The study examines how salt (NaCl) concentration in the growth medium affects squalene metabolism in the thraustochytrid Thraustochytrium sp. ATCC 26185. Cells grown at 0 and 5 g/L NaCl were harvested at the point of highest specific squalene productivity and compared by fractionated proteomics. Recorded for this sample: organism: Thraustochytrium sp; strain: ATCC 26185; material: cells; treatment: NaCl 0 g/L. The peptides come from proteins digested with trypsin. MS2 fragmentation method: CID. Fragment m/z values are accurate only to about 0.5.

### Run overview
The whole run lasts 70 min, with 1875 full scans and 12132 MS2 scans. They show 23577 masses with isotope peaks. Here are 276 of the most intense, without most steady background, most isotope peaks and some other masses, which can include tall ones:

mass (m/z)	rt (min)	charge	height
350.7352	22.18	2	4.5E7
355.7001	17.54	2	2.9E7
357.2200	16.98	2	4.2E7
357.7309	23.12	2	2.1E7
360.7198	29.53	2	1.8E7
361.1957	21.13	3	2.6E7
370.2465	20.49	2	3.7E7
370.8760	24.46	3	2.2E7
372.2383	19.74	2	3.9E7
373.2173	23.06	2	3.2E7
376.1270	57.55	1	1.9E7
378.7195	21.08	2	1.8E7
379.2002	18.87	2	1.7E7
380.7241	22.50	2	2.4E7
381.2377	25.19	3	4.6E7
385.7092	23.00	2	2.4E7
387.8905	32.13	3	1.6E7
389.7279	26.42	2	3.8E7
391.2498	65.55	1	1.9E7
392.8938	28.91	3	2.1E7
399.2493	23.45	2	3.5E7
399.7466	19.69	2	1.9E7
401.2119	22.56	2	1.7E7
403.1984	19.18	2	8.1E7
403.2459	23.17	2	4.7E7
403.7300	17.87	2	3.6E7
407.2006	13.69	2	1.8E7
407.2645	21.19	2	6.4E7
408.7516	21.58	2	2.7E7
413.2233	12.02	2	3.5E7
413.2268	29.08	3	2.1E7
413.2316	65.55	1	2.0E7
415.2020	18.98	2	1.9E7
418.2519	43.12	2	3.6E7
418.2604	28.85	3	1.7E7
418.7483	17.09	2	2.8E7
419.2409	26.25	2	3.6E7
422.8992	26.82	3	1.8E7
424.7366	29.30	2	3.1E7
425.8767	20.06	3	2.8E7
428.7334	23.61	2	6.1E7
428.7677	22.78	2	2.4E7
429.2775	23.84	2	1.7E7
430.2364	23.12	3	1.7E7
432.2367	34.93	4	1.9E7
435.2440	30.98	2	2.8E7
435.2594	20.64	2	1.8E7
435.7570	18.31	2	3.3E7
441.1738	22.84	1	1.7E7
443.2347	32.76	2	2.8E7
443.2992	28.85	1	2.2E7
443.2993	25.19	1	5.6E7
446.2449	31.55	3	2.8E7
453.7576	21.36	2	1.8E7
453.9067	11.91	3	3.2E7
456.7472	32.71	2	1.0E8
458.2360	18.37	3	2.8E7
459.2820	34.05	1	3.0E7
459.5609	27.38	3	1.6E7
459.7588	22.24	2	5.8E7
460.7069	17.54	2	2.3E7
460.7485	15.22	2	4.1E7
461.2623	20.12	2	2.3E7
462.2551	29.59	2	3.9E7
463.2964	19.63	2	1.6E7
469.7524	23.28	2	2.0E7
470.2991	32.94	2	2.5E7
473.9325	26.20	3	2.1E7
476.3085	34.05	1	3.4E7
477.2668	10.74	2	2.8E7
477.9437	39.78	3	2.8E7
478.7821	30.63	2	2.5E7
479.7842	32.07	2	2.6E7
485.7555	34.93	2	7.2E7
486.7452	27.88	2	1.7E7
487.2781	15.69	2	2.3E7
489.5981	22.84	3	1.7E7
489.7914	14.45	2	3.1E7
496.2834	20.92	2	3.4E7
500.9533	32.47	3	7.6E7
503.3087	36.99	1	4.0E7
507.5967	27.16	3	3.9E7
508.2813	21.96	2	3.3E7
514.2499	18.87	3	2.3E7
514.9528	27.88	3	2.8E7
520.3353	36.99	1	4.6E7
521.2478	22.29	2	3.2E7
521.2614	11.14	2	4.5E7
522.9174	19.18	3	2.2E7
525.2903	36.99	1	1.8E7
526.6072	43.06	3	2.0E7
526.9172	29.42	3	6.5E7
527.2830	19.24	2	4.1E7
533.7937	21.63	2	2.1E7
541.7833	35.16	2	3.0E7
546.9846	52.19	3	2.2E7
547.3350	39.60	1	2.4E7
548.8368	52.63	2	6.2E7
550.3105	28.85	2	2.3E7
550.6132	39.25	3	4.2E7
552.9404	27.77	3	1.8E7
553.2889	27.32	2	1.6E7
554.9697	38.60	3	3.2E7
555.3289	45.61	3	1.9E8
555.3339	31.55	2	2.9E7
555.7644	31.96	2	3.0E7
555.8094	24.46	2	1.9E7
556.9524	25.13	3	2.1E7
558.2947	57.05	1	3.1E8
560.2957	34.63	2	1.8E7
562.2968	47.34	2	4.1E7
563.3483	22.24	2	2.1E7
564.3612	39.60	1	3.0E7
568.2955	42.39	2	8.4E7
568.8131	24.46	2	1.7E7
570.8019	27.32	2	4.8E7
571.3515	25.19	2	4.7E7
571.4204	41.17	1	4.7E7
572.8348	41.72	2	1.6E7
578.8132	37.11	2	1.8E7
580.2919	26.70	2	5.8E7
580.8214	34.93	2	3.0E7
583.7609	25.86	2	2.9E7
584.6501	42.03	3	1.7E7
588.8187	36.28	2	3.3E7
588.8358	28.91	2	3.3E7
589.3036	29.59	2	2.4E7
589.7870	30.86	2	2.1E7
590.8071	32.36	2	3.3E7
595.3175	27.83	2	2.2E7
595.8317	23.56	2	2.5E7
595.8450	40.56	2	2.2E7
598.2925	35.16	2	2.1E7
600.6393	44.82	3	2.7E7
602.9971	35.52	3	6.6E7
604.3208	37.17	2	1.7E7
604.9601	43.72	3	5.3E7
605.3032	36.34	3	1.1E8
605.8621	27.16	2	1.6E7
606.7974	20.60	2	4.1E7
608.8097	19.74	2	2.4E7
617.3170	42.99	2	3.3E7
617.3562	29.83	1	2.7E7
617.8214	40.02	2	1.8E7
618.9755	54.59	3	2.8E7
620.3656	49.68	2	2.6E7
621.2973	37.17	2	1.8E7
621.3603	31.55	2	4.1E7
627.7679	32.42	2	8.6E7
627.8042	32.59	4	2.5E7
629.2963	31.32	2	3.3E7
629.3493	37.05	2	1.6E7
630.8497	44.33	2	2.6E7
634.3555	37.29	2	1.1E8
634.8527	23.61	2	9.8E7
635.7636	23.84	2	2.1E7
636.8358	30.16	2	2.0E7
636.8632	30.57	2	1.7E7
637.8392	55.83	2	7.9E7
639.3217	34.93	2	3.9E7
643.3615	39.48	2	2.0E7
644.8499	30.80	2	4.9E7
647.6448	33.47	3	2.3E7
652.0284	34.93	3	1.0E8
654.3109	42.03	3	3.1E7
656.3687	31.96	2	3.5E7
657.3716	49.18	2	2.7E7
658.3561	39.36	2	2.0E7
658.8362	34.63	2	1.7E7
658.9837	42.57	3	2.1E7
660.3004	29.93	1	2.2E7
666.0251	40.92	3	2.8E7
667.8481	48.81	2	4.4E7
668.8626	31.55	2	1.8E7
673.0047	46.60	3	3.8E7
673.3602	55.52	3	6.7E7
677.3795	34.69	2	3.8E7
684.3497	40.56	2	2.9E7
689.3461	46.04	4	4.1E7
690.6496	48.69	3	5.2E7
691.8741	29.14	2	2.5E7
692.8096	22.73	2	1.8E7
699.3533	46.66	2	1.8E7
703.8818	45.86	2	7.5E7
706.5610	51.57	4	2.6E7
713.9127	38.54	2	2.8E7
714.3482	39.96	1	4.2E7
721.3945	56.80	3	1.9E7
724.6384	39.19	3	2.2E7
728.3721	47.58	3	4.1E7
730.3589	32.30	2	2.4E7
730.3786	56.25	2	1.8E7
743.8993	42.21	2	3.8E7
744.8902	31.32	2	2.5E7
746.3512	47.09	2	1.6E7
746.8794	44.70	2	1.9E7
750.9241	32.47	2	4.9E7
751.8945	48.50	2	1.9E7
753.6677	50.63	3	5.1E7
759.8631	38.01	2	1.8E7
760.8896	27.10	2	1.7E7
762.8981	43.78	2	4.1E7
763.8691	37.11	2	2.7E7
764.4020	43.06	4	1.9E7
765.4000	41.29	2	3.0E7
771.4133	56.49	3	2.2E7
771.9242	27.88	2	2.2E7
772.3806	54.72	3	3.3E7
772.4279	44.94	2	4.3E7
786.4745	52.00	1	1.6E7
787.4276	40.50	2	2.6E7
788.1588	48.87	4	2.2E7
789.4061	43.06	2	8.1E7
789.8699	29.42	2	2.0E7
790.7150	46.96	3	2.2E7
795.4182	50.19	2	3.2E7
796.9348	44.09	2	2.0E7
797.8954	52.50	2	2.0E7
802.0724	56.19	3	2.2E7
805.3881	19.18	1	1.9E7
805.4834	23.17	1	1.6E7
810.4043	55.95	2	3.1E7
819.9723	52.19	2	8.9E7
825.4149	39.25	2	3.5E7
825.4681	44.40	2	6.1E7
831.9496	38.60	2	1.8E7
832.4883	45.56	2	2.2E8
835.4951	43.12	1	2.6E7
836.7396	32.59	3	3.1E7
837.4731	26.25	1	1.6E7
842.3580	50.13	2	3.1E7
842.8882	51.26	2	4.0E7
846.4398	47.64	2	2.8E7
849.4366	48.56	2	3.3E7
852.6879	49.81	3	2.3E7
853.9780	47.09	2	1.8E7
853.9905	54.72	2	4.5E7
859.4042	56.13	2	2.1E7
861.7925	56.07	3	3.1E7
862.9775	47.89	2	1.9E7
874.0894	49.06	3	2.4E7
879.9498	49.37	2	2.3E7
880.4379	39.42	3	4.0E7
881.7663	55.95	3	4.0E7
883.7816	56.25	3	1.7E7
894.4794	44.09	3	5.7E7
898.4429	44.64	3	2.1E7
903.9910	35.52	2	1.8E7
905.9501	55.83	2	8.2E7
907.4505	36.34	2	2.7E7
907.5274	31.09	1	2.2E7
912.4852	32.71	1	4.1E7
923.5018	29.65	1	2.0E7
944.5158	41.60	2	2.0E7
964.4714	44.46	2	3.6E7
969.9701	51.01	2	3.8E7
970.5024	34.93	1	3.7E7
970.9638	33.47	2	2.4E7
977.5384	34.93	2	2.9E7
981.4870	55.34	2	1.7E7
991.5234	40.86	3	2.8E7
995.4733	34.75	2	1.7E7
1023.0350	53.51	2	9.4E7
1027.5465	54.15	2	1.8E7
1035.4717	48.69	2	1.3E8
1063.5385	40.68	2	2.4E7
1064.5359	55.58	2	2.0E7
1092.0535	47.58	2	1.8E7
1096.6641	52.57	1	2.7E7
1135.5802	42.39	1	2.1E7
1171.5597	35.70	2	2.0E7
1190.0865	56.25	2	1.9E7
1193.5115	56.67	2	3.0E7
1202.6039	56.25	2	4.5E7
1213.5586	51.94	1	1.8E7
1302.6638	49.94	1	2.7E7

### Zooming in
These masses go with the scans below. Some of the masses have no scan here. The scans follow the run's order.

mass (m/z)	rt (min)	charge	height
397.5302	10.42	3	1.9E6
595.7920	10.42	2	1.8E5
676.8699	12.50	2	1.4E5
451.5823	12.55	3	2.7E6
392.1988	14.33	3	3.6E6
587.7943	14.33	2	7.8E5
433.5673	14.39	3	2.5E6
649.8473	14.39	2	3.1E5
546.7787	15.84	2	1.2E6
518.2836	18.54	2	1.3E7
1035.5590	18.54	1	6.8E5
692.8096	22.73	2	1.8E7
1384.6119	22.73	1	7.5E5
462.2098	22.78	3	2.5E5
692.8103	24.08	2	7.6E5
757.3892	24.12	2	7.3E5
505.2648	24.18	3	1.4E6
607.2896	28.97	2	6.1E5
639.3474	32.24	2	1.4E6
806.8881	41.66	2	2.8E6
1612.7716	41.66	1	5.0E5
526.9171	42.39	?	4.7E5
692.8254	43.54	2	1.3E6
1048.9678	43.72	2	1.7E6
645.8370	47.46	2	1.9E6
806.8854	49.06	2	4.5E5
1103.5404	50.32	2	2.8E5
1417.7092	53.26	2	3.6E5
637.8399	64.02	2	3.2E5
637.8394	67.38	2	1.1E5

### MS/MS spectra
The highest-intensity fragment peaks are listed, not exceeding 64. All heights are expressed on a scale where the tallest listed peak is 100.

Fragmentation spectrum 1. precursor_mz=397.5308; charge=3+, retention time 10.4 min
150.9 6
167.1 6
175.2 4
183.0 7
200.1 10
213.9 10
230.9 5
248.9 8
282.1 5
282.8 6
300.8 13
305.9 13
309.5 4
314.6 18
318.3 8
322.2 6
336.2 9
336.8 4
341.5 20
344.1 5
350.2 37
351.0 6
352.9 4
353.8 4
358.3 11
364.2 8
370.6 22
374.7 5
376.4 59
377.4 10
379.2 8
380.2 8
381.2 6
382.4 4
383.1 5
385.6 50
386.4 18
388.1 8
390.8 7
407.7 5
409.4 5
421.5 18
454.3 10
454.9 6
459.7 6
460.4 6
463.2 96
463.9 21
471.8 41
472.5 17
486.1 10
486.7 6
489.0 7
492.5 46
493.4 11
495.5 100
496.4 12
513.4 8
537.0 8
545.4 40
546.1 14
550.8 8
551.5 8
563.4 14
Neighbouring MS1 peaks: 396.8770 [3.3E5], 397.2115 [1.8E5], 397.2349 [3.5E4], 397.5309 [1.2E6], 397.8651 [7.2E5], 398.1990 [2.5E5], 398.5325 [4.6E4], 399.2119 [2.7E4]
Call: TM[+15.9949]QNHAAVFR, 0.99
Labelled peaks: 350.2 [b6 2+] | 385.6 [b7 2+] | 421.5 [y3] | 471.8 [y8 2+] | 492.5 [y4] | 493.4 [y4 13C] | 545.4 [y9 2+] | 563.4 [y5]

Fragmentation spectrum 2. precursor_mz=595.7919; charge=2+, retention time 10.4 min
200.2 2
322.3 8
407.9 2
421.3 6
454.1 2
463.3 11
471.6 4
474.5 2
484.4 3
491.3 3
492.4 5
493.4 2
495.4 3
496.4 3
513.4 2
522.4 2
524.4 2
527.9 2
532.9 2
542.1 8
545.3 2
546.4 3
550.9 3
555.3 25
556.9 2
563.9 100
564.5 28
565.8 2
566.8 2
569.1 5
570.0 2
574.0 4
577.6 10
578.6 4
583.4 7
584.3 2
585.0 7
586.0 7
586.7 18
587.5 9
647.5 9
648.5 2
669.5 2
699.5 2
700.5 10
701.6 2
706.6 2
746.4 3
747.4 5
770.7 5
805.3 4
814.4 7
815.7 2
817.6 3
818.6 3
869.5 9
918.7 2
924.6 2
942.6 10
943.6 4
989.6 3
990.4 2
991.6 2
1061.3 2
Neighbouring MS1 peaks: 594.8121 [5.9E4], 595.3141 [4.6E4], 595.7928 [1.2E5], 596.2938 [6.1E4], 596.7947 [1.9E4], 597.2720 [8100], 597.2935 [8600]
Call: TM[+15.9949]QNHAAVFR, 0.99
Labelled peaks: 322.3 [y2] | 421.3 [y3] | 463.3 [a4] | 491.3 [b4] | 492.4 [y4] | 493.4 [y4 13C] | 546.4 [y5-NH3] | 586.7 [p-H2O 2+] | 699.5 [b6] | 700.5 [y6] | 701.6 [y6 13C] | 869.5 [b8] | 942.6 [y8] | 943.6 [y8 13C]

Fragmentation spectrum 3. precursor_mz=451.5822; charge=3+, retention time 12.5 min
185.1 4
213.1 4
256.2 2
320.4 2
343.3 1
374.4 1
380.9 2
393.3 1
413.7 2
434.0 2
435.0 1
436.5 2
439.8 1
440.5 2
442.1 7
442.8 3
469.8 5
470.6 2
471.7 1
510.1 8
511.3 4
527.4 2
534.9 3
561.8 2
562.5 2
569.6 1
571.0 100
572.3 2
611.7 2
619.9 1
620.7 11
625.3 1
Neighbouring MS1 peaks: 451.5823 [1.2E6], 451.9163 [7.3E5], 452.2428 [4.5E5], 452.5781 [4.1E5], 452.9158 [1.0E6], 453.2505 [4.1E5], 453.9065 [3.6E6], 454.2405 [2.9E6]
Call: LVSDLADKHQAR, 0.99
Labelled peaks: 185.1 [a2] | 213.1 [b2] | 320.4 [y5 2+] | 469.8 [y8 2+] | 510.1 [b5-H2O] | 511.3 [y4] | 561.8 [y10-H2O 2+] | 571.0 [y10 2+] | 620.7 [y11 2+]

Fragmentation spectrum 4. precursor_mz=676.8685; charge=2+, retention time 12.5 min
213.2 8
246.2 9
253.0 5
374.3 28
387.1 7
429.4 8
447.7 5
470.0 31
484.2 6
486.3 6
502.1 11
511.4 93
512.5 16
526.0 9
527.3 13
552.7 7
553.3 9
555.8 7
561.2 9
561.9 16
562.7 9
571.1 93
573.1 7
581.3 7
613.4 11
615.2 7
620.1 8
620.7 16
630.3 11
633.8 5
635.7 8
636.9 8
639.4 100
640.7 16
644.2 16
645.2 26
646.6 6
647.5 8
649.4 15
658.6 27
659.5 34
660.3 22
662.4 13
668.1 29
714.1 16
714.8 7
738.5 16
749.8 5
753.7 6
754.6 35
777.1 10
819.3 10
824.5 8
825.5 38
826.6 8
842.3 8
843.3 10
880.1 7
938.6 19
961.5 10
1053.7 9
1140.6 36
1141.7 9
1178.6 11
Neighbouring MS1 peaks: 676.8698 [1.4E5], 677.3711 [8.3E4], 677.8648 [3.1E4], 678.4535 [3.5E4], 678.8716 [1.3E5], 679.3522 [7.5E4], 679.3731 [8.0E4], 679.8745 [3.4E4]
Same neutral mass as scan 3, at another charge and at about the same time. The peaks in common include that scan's b2, y4, y8 2+ and y10 2+.
Call: LVSDLADKHQAR, 0.99
Labelled peaks: 213.2 [b2] | 246.2 [y2] | 374.3 [y3] | 470.0 [y8 2+] | 511.4 [y4] | 512.5 [y4 13C] | 527.3 [y9 2+] | 571.1 [y10 2+] | 581.3 [b6-H2O] | 639.4 [y5] | 668.1 [p-H2O 2+] | 754.6 [y6] | 824.5 [b8-H2O] | 825.5 [y7] | 826.6 [y7 13C] | 938.6 [y8] | 961.5 [b9-H2O] | 1053.7 [y9] | 1140.6 [y10] | 1141.7 [y10 13C] | 1178.6 [b11]

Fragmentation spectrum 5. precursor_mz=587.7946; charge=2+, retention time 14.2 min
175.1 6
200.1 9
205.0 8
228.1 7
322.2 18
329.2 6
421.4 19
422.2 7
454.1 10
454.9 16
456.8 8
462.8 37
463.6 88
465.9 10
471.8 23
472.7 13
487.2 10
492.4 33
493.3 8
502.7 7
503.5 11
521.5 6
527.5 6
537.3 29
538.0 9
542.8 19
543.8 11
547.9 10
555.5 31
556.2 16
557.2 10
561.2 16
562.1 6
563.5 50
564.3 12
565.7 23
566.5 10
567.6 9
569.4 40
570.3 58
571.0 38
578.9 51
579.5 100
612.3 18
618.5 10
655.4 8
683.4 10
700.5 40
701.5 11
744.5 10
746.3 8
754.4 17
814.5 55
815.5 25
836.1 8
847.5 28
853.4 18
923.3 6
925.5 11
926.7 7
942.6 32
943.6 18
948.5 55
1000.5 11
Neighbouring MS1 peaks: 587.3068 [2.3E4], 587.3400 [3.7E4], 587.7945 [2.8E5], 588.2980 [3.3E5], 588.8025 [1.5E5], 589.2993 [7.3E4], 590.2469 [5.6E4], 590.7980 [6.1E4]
Compared with scan 2, the neutral mass is about 15.99 Da lighter. Recurring here: scan 2's y2, y3, y4, y6 and y8. Shifted by that mass: that scan's b6 to 683.4, b8 to 853.4.
Call: TMQNHAAVFR, 0.99
Labelled peaks: 322.2 [y2] | 421.4 [y3] | 422.2 [y3 13C] | 471.8 [y8 2+] | 492.4 [y4] | 493.3 [y4 13C] | 537.3 [y9 2+] | 563.5 [y5] | 564.3 [y5 13C] | 578.9 [p-H2O 2+] | 612.3 [b5] | 655.4 [a6] | 683.4 [b6] | 700.5 [y6] | 701.5 [y6 13C] | 754.4 [b7] | 814.5 [y7] | 815.5 [y7 13C] | 853.4 [b8] | 942.6 [y8] | 943.6 [y8 13C] | 1000.5 [b9]

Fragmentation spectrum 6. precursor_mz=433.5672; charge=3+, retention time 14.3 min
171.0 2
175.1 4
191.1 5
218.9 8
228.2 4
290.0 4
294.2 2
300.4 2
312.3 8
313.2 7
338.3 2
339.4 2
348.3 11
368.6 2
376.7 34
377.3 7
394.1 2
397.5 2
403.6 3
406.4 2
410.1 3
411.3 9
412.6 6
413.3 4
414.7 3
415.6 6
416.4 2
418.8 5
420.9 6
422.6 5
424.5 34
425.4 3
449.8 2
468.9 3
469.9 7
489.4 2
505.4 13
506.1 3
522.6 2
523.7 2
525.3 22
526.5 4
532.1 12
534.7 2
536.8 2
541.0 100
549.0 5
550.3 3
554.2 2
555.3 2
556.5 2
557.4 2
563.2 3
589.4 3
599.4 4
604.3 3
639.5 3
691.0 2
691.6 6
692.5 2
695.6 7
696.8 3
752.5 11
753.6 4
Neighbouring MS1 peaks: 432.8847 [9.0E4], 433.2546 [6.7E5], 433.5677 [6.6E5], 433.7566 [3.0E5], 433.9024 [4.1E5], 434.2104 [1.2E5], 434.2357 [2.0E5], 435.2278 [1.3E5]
Call: AFAAGEGPKPTPR, 0.95
Labelled peaks: 175.1 [y1] | 191.1 [a2] | 218.9 [b2] | 290.0 [b3] | 348.3 [y6 2+] | 376.7 [y7 2+] | 505.4 [y10 2+ or b11-H2O 2+] | 532.1 [y11-H2O 2+ or y11-NH3 2+] | 541.0 [y11 2+] | 604.3 [b7] | 752.5 [y7] | 753.6 [y7 13C]

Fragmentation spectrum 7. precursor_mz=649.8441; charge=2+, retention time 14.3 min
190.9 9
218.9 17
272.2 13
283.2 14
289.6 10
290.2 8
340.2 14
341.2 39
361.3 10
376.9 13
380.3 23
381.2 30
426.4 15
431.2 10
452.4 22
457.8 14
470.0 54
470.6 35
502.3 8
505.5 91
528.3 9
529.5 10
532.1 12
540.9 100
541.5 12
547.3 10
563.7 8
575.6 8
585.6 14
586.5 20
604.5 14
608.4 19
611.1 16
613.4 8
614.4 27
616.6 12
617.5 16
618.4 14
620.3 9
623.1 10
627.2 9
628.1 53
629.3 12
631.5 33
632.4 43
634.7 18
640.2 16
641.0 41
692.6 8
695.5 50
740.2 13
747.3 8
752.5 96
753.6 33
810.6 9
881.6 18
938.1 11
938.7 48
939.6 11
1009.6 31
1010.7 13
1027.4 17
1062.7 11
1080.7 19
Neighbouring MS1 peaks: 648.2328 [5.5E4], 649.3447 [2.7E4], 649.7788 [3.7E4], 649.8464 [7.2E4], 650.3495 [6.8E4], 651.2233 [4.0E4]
Same neutral mass as scan 6, at another charge and at about the same time. The peaks in common include scan 6's b3, b7, y7, y7 2+ and y11 2+.
Call: AFAAGEGPKPTPR, 0.99
Labelled peaks: 272.2 [y2 or b3-H2O] | 290.2 [b3] | 361.3 [b4] | 376.9 [y7 2+] | 452.4 [y4-H2O] | 470.0 [y9 2+] | 470.6 [y4] | 505.5 [y10 2+] | 540.9 [y11 2+] | 547.3 [b6] | 586.5 [b7-H2O] | 604.5 [b7] | 614.4 [y12 2+] | 641.0 [p-H2O 2+] | 695.5 [y6] | 752.5 [y7] | 753.6 [y7 13C] | 881.6 [y8] | 938.7 [y9] | 939.6 [y9 13C] | 1009.6 [y10] | 1010.7 [y10 13C] | 1027.4 [b11] | 1080.7 [y11]

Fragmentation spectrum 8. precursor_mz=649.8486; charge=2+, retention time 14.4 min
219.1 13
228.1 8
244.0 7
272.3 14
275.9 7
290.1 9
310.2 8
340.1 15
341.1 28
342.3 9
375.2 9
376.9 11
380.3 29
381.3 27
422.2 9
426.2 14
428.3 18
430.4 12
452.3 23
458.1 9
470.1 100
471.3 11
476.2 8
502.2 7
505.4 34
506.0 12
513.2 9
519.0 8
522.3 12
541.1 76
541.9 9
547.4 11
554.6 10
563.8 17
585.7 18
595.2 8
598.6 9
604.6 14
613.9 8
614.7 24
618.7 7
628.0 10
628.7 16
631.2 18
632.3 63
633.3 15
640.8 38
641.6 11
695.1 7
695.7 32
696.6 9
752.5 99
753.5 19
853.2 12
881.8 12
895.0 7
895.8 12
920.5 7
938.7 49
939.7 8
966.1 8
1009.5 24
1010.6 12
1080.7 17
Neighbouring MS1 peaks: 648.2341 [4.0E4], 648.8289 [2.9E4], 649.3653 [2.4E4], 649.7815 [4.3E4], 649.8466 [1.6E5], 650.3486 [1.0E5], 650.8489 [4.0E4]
Same neutral mass as scan 6, at another charge and at about the same time. Recurring here: that scan's b2, b3, y7, y7 2+ and y11 2+.
Call: AFAAGEGPKPTPR, 0.99
Labelled peaks: 219.1 [b2] | 272.3 [y2 or b3-H2O] | 290.1 [b3] | 376.9 [y7 2+] | 452.3 [y4-H2O] | 470.1 [y9 2+ or y4] | 505.4 [y10 2+] | 541.1 [y11 2+] | 547.4 [b6] | 598.6 [y5] | 614.7 [y12 2+] | 640.8 [p-H2O 2+] | 695.7 [y6] | 696.6 [y6 13C] | 752.5 [y7] | 753.5 [y7 13C] | 881.8 [y8] | 920.5 [y9-H2O] | 938.7 [y9] | 939.7 [y9 13C] | 1009.5 [y10 or b11-H2O] | 1080.7 [y11]

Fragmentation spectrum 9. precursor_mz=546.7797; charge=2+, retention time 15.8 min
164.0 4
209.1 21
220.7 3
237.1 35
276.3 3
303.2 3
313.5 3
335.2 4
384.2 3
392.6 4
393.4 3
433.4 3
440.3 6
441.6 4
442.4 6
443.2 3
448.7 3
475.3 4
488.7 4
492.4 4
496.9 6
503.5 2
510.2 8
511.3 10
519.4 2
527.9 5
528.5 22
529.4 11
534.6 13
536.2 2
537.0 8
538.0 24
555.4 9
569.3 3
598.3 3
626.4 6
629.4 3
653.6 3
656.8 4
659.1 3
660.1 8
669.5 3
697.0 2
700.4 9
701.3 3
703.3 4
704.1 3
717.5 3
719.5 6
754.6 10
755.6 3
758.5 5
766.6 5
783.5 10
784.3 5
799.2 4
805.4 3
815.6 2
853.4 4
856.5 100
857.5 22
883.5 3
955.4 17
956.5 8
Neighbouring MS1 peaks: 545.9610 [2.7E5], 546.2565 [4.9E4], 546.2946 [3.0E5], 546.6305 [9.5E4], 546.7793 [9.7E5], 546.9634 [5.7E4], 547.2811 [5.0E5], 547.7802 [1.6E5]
Call: HVGVMAYTSK, 0.90
Labelled peaks: 209.1 [a2] | 237.1 [b2] | 335.2 [y3] | 538.0 [p-H2O 2+] | 569.3 [y5] | 700.4 [y6] | 701.3 [y6 13C] | 758.5 [b7] | 856.5 [y8] | 857.5 [y8 13C] | 955.4 [y9] | 956.5 [y9 13C]

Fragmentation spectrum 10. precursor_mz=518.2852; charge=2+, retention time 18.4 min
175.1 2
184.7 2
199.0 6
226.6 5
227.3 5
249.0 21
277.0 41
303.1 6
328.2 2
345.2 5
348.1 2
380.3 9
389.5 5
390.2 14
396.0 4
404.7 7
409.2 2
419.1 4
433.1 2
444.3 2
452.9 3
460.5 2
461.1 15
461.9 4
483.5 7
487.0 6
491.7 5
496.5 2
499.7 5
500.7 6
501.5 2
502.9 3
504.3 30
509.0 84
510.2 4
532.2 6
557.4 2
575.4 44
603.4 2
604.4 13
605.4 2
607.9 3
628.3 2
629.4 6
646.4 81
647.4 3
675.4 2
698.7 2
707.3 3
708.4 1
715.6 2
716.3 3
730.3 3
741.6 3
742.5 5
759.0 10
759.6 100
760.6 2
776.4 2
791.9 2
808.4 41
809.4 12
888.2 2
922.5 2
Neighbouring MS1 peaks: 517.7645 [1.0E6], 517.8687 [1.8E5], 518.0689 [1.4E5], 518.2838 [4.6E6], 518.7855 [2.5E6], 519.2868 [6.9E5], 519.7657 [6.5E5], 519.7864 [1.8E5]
Call: LYIAANSGAR, 0.99
Labelled peaks: 175.1 [y1] | 249.0 [a2] | 277.0 [b2] | 303.1 [y3] | 380.3 [y8 2+] | 390.2 [y4 or b3] | 461.1 [b4] | 504.3 [y5] | 509.0 [p-H2O 2+] | 532.2 [b5] | 557.4 [y6-H2O] | 575.4 [y6] | 646.4 [y7 or b6] | 716.3 [b7-NH3] | 742.5 [y8-NH3] | 759.6 [y8] | 760.6 [y8 13C] | 922.5 [y9]

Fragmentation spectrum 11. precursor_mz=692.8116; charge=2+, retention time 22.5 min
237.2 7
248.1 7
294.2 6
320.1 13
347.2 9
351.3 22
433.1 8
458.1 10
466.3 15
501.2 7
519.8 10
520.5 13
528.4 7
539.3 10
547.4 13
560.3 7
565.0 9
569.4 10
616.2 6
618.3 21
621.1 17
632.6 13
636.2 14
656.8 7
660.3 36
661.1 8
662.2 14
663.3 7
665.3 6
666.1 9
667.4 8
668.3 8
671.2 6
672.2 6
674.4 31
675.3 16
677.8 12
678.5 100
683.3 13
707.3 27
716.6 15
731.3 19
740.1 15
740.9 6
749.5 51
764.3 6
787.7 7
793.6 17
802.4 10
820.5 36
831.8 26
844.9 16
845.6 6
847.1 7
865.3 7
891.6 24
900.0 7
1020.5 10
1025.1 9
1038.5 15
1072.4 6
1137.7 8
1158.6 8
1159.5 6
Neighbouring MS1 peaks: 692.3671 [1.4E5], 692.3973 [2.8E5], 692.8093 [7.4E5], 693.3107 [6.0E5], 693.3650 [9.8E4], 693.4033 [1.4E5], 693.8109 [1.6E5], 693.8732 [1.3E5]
Call: SC[+57.0215]VFAAAGTC[+57.0215]GQR, 0.99
Labelled peaks: 248.1 [b2] | 347.2 [b3] | 466.3 [a4] | 519.8 [y10 2+] | 520.5 [y4] | 547.4 [b5-H2O] | 569.4 [y11 2+] | 618.3 [b6-H2O] | 636.2 [b6] | 678.5 [y6] | 707.3 [b7] | 731.3 [y7-H2O] | 749.5 [y7] | 764.3 [b8] | 802.4 [y8-H2O] | 820.5 [y8] | 865.3 [b9] | 891.6 [y9] | 1020.5 [y10-H2O] | 1038.5 [y10] | 1137.7 [y11]

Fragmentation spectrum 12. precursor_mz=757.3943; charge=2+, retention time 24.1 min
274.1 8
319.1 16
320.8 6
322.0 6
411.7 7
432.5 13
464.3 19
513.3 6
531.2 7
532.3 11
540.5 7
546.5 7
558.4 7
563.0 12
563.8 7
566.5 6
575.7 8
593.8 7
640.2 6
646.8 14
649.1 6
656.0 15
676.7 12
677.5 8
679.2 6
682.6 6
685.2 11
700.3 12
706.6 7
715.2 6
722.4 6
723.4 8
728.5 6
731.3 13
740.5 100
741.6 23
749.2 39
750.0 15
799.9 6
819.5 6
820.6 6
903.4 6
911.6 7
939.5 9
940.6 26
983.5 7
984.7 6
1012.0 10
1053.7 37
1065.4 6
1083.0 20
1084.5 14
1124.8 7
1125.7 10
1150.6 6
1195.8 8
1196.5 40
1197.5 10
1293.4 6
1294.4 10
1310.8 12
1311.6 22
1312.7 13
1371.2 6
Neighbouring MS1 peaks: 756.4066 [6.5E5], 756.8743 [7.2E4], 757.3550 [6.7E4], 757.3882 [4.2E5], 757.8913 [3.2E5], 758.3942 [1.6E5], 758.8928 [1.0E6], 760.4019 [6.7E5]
Call: FGGGANAGHTLVIDGK, 0.90
Labelled peaks: 319.1 [y3 or b4] | 432.5 [y4] | 558.4 [b7-NH3] | 563.0 [y11 2+] | 728.5 [y7-NH3] | 939.5 [y9] | 983.5 [b11] | 1124.8 [y11] | 1310.8 [b14]

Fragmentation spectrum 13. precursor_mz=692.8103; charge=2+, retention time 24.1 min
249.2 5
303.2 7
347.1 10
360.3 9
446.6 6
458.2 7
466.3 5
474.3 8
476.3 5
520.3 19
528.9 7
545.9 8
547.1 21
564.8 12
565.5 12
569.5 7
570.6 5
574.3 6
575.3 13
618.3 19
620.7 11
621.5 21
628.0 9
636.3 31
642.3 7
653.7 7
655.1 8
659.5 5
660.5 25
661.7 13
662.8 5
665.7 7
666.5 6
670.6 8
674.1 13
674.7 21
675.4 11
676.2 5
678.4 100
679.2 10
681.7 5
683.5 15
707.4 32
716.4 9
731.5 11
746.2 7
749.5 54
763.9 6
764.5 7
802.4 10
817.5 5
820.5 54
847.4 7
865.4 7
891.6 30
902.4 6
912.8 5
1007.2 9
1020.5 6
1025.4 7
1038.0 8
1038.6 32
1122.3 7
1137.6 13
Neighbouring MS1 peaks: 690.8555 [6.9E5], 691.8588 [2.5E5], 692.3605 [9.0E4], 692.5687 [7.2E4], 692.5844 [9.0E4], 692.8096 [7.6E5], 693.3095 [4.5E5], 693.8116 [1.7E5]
The same precursor as scan 11, but 2 min later. Recurring here: scan 11's y4, y6, y7, y8, y9, y10, y11 and y11 2+.
Call: SC[+57.0215]VFAAAGTC[+57.0215]GQR, 0.99
Labelled peaks: 303.2 [y2] | 347.1 [b3] | 360.3 [y3] | 466.3 [a4] | 476.3 [b4-H2O] | 520.3 [y4] | 565.5 [b5] | 569.5 [y11 2+] | 618.3 [b6-H2O] | 621.5 [y5] | 636.3 [b6] | 678.4 [y6] | 707.4 [b7] | 731.5 [y7-H2O] | 749.5 [y7] | 764.5 [b8] | 802.4 [y8-H2O] | 820.5 [y8] | 847.4 [b9-H2O] | 865.4 [b9] | 891.6 [y9] | 1020.5 [y10-H2O] | 1025.4 [b10] | 1038.6 [y10] | 1137.6 [y11]

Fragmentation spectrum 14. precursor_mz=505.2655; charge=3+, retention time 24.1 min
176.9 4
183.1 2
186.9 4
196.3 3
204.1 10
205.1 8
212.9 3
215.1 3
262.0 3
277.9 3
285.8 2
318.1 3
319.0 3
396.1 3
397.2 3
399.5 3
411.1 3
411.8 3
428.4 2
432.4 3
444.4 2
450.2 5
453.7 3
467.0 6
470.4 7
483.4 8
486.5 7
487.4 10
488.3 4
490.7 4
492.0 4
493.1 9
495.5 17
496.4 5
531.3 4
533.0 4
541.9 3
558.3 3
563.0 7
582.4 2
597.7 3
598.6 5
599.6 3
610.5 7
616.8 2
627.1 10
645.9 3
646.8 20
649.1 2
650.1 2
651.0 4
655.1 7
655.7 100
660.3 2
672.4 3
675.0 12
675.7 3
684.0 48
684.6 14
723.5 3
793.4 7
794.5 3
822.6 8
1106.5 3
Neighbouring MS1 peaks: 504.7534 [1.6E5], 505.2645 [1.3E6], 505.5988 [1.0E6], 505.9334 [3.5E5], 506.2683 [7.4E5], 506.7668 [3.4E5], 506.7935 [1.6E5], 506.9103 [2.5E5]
Call: FGGGANAGHTLVIDGK, 0.99
Labelled peaks: 204.1 [y2] | 262.0 [b3] | 432.4 [y4] | 470.4 [y9 2+] | 531.3 [y5] | 541.9 [b12 2+] | 563.0 [y11 2+] | 627.1 [y13 2+] | 655.7 [b14 2+ or y14 2+] | 675.0 [y15-H2O 2+] | 684.0 [y15 2+] | 684.6 [b15 2+]

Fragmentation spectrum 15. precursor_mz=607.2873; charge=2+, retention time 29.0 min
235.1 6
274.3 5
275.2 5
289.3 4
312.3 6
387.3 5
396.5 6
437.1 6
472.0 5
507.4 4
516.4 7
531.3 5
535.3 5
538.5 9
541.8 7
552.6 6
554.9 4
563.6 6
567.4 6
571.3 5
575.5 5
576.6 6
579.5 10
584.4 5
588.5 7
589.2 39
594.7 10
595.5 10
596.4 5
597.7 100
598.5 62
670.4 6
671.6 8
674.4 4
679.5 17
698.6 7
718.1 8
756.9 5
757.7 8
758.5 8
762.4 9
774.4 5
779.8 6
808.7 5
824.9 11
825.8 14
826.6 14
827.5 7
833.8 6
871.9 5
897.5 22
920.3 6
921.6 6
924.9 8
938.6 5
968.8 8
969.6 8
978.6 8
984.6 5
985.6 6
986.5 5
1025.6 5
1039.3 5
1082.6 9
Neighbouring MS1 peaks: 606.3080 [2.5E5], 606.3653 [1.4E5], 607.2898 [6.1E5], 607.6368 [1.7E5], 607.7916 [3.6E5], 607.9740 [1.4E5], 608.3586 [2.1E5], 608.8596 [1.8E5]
Call: MGGSAMYELVR, 0.85
Labelled peaks: 274.3 [y2] | 387.3 [y3] | 516.4 [y4] | 535.3 [b6] | 670.4 [a7] | 679.5 [y5] | 1025.6 [y9] | 1082.6 [y10]

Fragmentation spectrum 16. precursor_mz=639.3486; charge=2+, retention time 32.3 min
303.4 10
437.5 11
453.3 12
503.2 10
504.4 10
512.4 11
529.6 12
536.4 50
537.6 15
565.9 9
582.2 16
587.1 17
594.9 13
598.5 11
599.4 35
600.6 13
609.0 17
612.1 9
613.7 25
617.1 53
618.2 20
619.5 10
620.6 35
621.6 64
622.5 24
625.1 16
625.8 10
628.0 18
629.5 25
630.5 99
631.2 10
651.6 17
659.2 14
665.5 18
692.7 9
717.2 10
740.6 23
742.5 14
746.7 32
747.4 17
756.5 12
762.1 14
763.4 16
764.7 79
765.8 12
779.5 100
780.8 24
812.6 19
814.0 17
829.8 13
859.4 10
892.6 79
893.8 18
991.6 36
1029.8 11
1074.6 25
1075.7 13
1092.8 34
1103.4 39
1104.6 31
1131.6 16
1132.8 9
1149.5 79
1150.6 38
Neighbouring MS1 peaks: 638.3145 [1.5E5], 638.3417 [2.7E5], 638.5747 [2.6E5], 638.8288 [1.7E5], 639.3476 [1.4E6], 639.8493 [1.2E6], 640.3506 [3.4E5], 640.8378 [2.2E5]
Call: KGTVLNEVFDR, 0.99
Labelled peaks: 437.5 [y3] | 536.4 [y4] | 537.6 [y4 13C] | 630.5 [p-H2O 2+] | 665.5 [y5] | 742.5 [b7] | 779.5 [y6] | 892.6 [y7] | 991.6 [y8] | 1092.8 [y9] | 1131.6 [y10-H2O] | 1132.8 [y10-H2O 13C] | 1149.5 [y10] | 1150.6 [y10 13C]

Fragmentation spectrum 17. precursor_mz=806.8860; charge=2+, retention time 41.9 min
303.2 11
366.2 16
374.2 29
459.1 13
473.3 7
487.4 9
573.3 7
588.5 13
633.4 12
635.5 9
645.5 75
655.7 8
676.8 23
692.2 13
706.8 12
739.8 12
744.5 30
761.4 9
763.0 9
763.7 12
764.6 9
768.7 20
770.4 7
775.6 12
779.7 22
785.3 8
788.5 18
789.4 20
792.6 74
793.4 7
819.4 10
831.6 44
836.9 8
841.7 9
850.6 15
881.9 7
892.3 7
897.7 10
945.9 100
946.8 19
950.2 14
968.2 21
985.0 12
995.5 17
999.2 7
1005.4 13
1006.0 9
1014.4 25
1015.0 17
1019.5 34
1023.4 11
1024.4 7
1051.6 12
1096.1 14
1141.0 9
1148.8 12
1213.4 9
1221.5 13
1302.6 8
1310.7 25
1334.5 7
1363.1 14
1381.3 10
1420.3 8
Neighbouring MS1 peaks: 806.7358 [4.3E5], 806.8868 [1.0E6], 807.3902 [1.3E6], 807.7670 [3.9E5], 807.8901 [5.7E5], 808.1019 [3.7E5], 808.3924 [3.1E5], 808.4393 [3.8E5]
Call: SYDVEGMSVGTIAAGR, 0.99
Labelled peaks: 303.2 [y3] | 366.2 [b3] | 374.2 [y4] | 487.4 [y5] | 588.5 [y6] | 633.4 [b6-H2O] | 645.5 [y7] | 744.5 [y8] | 763.7 [y15 2+] | 831.6 [y9] | 1019.5 [y11] | 1148.8 [y12] | 1221.5 [b12-H2O] | 1310.7 [b13]

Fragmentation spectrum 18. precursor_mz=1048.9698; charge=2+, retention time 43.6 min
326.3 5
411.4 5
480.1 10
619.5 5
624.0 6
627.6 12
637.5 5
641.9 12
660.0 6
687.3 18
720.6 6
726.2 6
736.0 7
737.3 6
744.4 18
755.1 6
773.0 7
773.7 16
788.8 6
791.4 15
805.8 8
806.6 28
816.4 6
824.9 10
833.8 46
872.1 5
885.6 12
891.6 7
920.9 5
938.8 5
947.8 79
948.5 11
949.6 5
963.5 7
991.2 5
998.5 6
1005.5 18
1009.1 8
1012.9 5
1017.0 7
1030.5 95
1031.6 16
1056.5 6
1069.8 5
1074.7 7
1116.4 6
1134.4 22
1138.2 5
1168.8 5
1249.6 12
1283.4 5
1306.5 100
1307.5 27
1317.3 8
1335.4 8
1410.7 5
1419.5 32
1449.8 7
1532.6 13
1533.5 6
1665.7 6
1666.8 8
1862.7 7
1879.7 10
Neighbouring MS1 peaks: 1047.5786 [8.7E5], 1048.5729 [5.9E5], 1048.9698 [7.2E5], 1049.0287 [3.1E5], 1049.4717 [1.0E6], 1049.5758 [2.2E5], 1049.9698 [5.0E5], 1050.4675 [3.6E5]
Call: YGGDATLIGDEGGFGPPC[+57.0215]DAK, 0.99
Labelled peaks: 687.3 [y6] | 744.4 [y7] | 791.4 [b8] | 891.6 [y8] | 948.5 [y9] | 949.6 [y9 13C] | 963.5 [b10] | 1005.5 [y10] | 1074.7 [b11-H2O] | 1116.4 [y11-H2O] | 1134.4 [y11] | 1249.6 [y12] | 1306.5 [y13] | 1307.5 [y13 13C] | 1335.4 [b14-H2O] | 1410.7 [b15] | 1419.5 [y14] | 1532.6 [y15] | 1533.5 [y15 13C] | 1879.7 [b19]

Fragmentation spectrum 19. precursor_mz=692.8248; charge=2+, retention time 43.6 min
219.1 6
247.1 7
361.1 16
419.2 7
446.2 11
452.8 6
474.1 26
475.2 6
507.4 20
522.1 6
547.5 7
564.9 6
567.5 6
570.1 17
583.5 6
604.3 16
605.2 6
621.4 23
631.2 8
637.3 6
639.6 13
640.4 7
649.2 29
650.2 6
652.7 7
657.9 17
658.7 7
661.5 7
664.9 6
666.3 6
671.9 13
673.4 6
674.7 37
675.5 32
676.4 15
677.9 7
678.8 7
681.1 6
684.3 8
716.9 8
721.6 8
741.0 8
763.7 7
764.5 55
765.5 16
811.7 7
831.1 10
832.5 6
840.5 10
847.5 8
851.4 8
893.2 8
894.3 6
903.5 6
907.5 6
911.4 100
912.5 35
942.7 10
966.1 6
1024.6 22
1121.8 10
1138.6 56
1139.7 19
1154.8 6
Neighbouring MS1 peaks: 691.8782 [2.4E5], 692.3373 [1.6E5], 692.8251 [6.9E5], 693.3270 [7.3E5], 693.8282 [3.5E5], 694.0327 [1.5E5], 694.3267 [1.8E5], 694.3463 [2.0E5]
Call: VFNLFDDDNTGK, 0.99
Labelled peaks: 219.1 [a2] | 247.1 [b2] | 361.1 [b3] | 419.2 [y4] | 446.2 [a4] | 474.1 [b4] | 475.2 [b4 13C] | 570.1 [y10 2+] | 604.3 [b5-NH3] | 605.2 [b5-NH3 13C] | 621.4 [b5] | 631.2 [y6-H2O] | 649.2 [y6] | 650.2 [y6 13C] | 764.5 [y7] | 765.5 [y7 13C] | 851.4 [b7] | 911.4 [y8] | 912.5 [y8 13C] | 1024.6 [y9] | 1138.6 [y10] | 1139.7 [y10 13C]

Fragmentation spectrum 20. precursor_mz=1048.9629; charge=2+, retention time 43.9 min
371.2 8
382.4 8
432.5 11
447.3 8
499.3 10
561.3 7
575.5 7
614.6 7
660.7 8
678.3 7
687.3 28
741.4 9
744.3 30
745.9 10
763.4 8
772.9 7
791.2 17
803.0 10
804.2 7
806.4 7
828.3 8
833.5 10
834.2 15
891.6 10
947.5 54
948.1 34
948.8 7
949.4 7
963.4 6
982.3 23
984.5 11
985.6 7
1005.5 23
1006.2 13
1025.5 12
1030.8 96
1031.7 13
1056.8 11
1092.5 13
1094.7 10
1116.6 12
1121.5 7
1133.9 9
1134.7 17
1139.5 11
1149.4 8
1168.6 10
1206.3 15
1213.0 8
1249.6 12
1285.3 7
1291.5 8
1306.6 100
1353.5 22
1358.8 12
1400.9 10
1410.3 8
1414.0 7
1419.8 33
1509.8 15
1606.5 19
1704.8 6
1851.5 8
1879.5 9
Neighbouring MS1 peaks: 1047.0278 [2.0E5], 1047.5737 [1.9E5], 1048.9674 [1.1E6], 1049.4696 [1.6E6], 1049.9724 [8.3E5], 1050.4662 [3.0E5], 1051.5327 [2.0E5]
Same precursor as scan 18 and at about the same time. Recurring here: scan 18's y7, y8, y9, y10, y11, y12, y13 and y14.
Call: YGGDATLIGDEGGFGPPC[+57.0215]DAK, 0.99
Labelled peaks: 678.3 [b7] | 687.3 [y6] | 744.3 [y7] | 763.4 [a8] | 791.2 [b8] | 891.6 [y8] | 948.1 [y9] | 963.4 [b10] | 1005.5 [y10] | 1092.5 [b11] | 1116.6 [y11-H2O] | 1121.5 [a12] | 1134.7 [y11] | 1149.4 [b12] | 1249.6 [y12] | 1306.6 [y13] | 1353.5 [b14] | 1419.8 [y14] | 1704.8 [y17]

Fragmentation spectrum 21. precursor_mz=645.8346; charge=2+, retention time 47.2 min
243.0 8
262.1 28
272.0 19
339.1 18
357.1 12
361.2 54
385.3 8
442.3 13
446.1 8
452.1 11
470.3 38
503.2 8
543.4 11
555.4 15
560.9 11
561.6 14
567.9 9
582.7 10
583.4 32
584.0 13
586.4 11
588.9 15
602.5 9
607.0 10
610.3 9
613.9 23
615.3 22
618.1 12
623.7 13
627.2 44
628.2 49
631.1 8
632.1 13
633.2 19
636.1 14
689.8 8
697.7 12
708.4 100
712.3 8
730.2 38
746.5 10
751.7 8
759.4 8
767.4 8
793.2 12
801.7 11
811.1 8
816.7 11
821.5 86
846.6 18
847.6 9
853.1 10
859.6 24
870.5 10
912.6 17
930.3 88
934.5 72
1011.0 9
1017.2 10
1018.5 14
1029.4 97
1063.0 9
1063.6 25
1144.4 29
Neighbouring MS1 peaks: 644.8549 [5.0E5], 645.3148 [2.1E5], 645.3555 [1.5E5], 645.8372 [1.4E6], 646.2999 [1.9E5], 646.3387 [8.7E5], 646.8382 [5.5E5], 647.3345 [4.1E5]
Call: GGLELLM[+15.9949]EAVDK, 0.99
Labelled peaks: 262.1 [y2] | 339.1 [b4-H2O] | 357.1 [b4] | 361.2 [y3] | 442.3 [a5] | 452.1 [b5-H2O] | 470.3 [b5] | 543.4 [y5-H2O] | 583.4 [b6] | 588.9 [y10 2+] | 708.4 [y6] | 730.2 [b7] | 821.5 [y7] | 859.6 [b8] | 912.6 [b9-H2O] | 930.3 [b9] | 934.5 [y8] | 1029.4 [b10] | 1063.6 [y9] | 1144.4 [b11]

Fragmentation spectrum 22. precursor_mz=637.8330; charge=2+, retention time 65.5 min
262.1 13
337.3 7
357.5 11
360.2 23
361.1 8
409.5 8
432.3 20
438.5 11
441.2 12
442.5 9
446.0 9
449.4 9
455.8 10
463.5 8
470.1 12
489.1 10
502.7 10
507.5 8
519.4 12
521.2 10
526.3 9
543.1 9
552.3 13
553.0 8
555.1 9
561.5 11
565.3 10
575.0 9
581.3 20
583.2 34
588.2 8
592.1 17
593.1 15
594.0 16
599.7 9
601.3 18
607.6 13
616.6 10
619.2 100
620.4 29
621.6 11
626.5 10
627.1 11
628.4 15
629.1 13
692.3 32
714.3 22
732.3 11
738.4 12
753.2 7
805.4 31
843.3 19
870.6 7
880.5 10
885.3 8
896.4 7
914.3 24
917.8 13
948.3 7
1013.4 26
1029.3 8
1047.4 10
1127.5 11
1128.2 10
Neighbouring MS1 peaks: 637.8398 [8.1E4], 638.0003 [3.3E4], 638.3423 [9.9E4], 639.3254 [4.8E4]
Relative to scan 21, the neutral mass is about 16.00 Da lighter. Shared peaks include that scan's b5, b6 and y2. Moved by the same mass: scan 21's b7 to 714.3, b8 to 843.3, b9 to 914.3, b10 to 1013.4, y6 to 692.3.
Call: GGLELLMEAVDK, 0.90
Labelled peaks: 262.1 [y2] | 432.3 [y4] | 470.1 [b5] | 543.1 [y5-H2O] | 565.3 [b6-H2O] | 583.2 [b6] | 692.3 [y6] | 714.3 [b7] | 805.4 [y7] | 843.3 [b8] | 896.4 [b9-H2O] | 914.3 [b9] | 1013.4 [b10] | 1029.3 [y9-H2O] | 1047.4 [y9]

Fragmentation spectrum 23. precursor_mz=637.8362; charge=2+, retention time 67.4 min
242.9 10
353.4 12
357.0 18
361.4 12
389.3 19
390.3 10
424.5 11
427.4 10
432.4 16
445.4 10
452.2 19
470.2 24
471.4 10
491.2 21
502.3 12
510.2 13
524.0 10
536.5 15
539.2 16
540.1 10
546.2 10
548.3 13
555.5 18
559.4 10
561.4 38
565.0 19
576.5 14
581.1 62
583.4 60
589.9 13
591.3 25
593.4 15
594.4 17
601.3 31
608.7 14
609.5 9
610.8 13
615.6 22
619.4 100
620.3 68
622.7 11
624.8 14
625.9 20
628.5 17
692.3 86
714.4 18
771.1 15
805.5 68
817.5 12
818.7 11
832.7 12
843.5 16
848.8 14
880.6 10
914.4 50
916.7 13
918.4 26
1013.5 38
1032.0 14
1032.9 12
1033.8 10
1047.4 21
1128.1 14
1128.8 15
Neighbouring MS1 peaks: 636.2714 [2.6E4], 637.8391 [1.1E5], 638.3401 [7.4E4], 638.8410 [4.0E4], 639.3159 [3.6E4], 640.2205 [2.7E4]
The same precursor as scan 22, but 2 min later. The peaks in common include scan 22's b6, b7, b8, b9, b10, y6, y7 and y9.
Call: GGLELLMEAVDK, 0.99
Labelled peaks: 452.2 [b5-H2O] | 470.2 [b5] | 561.4 [y5] | 581.1 [y10 2+] | 583.4 [b6] | 692.3 [y6] | 714.4 [b7] | 805.5 [y7] | 843.5 [b8] | 914.4 [b9] | 918.4 [y8] | 1013.5 [b10] | 1047.4 [y9]

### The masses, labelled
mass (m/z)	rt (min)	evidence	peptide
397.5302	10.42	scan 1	TM[+15.9949]QNHAAVFR
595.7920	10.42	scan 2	TM[+15.9949]QNHAAVFR
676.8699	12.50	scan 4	LVSDLADKHQAR
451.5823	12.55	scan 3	LVSDLADKHQAR
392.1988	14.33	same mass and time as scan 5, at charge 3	TMQNHAAVFR
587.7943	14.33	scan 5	TMQNHAAVFR
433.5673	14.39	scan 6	AFAAGEGPKPTPR
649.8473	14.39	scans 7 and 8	AFAAGEGPKPTPR
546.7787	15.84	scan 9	HVGVMAYTSK
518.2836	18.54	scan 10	LYIAANSGAR
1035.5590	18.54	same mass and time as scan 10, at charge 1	LYIAANSGAR
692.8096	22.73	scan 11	SC[+57.0215]VFAAAGTC[+57.0215]GQR
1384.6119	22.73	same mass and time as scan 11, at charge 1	SC[+57.0215]VFAAAGTC[+57.0215]GQR
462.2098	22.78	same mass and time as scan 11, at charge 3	SC[+57.0215]VFAAAGTC[+57.0215]GQR
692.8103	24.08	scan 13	SC[+57.0215]VFAAAGTC[+57.0215]GQR
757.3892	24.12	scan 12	FGGGANAGHTLVIDGK
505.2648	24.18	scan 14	FGGGANAGHTLVIDGK
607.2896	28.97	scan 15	MGGSAMYELVR
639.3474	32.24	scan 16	KGTVLNEVFDR
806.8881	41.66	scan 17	SYDVEGMSVGTIAAGR
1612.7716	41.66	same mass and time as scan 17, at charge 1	SYDVEGMSVGTIAAGR
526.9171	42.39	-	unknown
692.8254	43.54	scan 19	VFNLFDDDNTGK
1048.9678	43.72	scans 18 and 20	YGGDATLIGDEGGFGPPC[+57.0215]DAK
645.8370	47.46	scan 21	GGLELLM[+15.9949]EAVDK
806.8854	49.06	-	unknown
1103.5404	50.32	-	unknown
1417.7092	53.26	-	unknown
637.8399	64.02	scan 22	GGLELLMEAVDK
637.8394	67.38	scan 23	GGLELLMEAVDK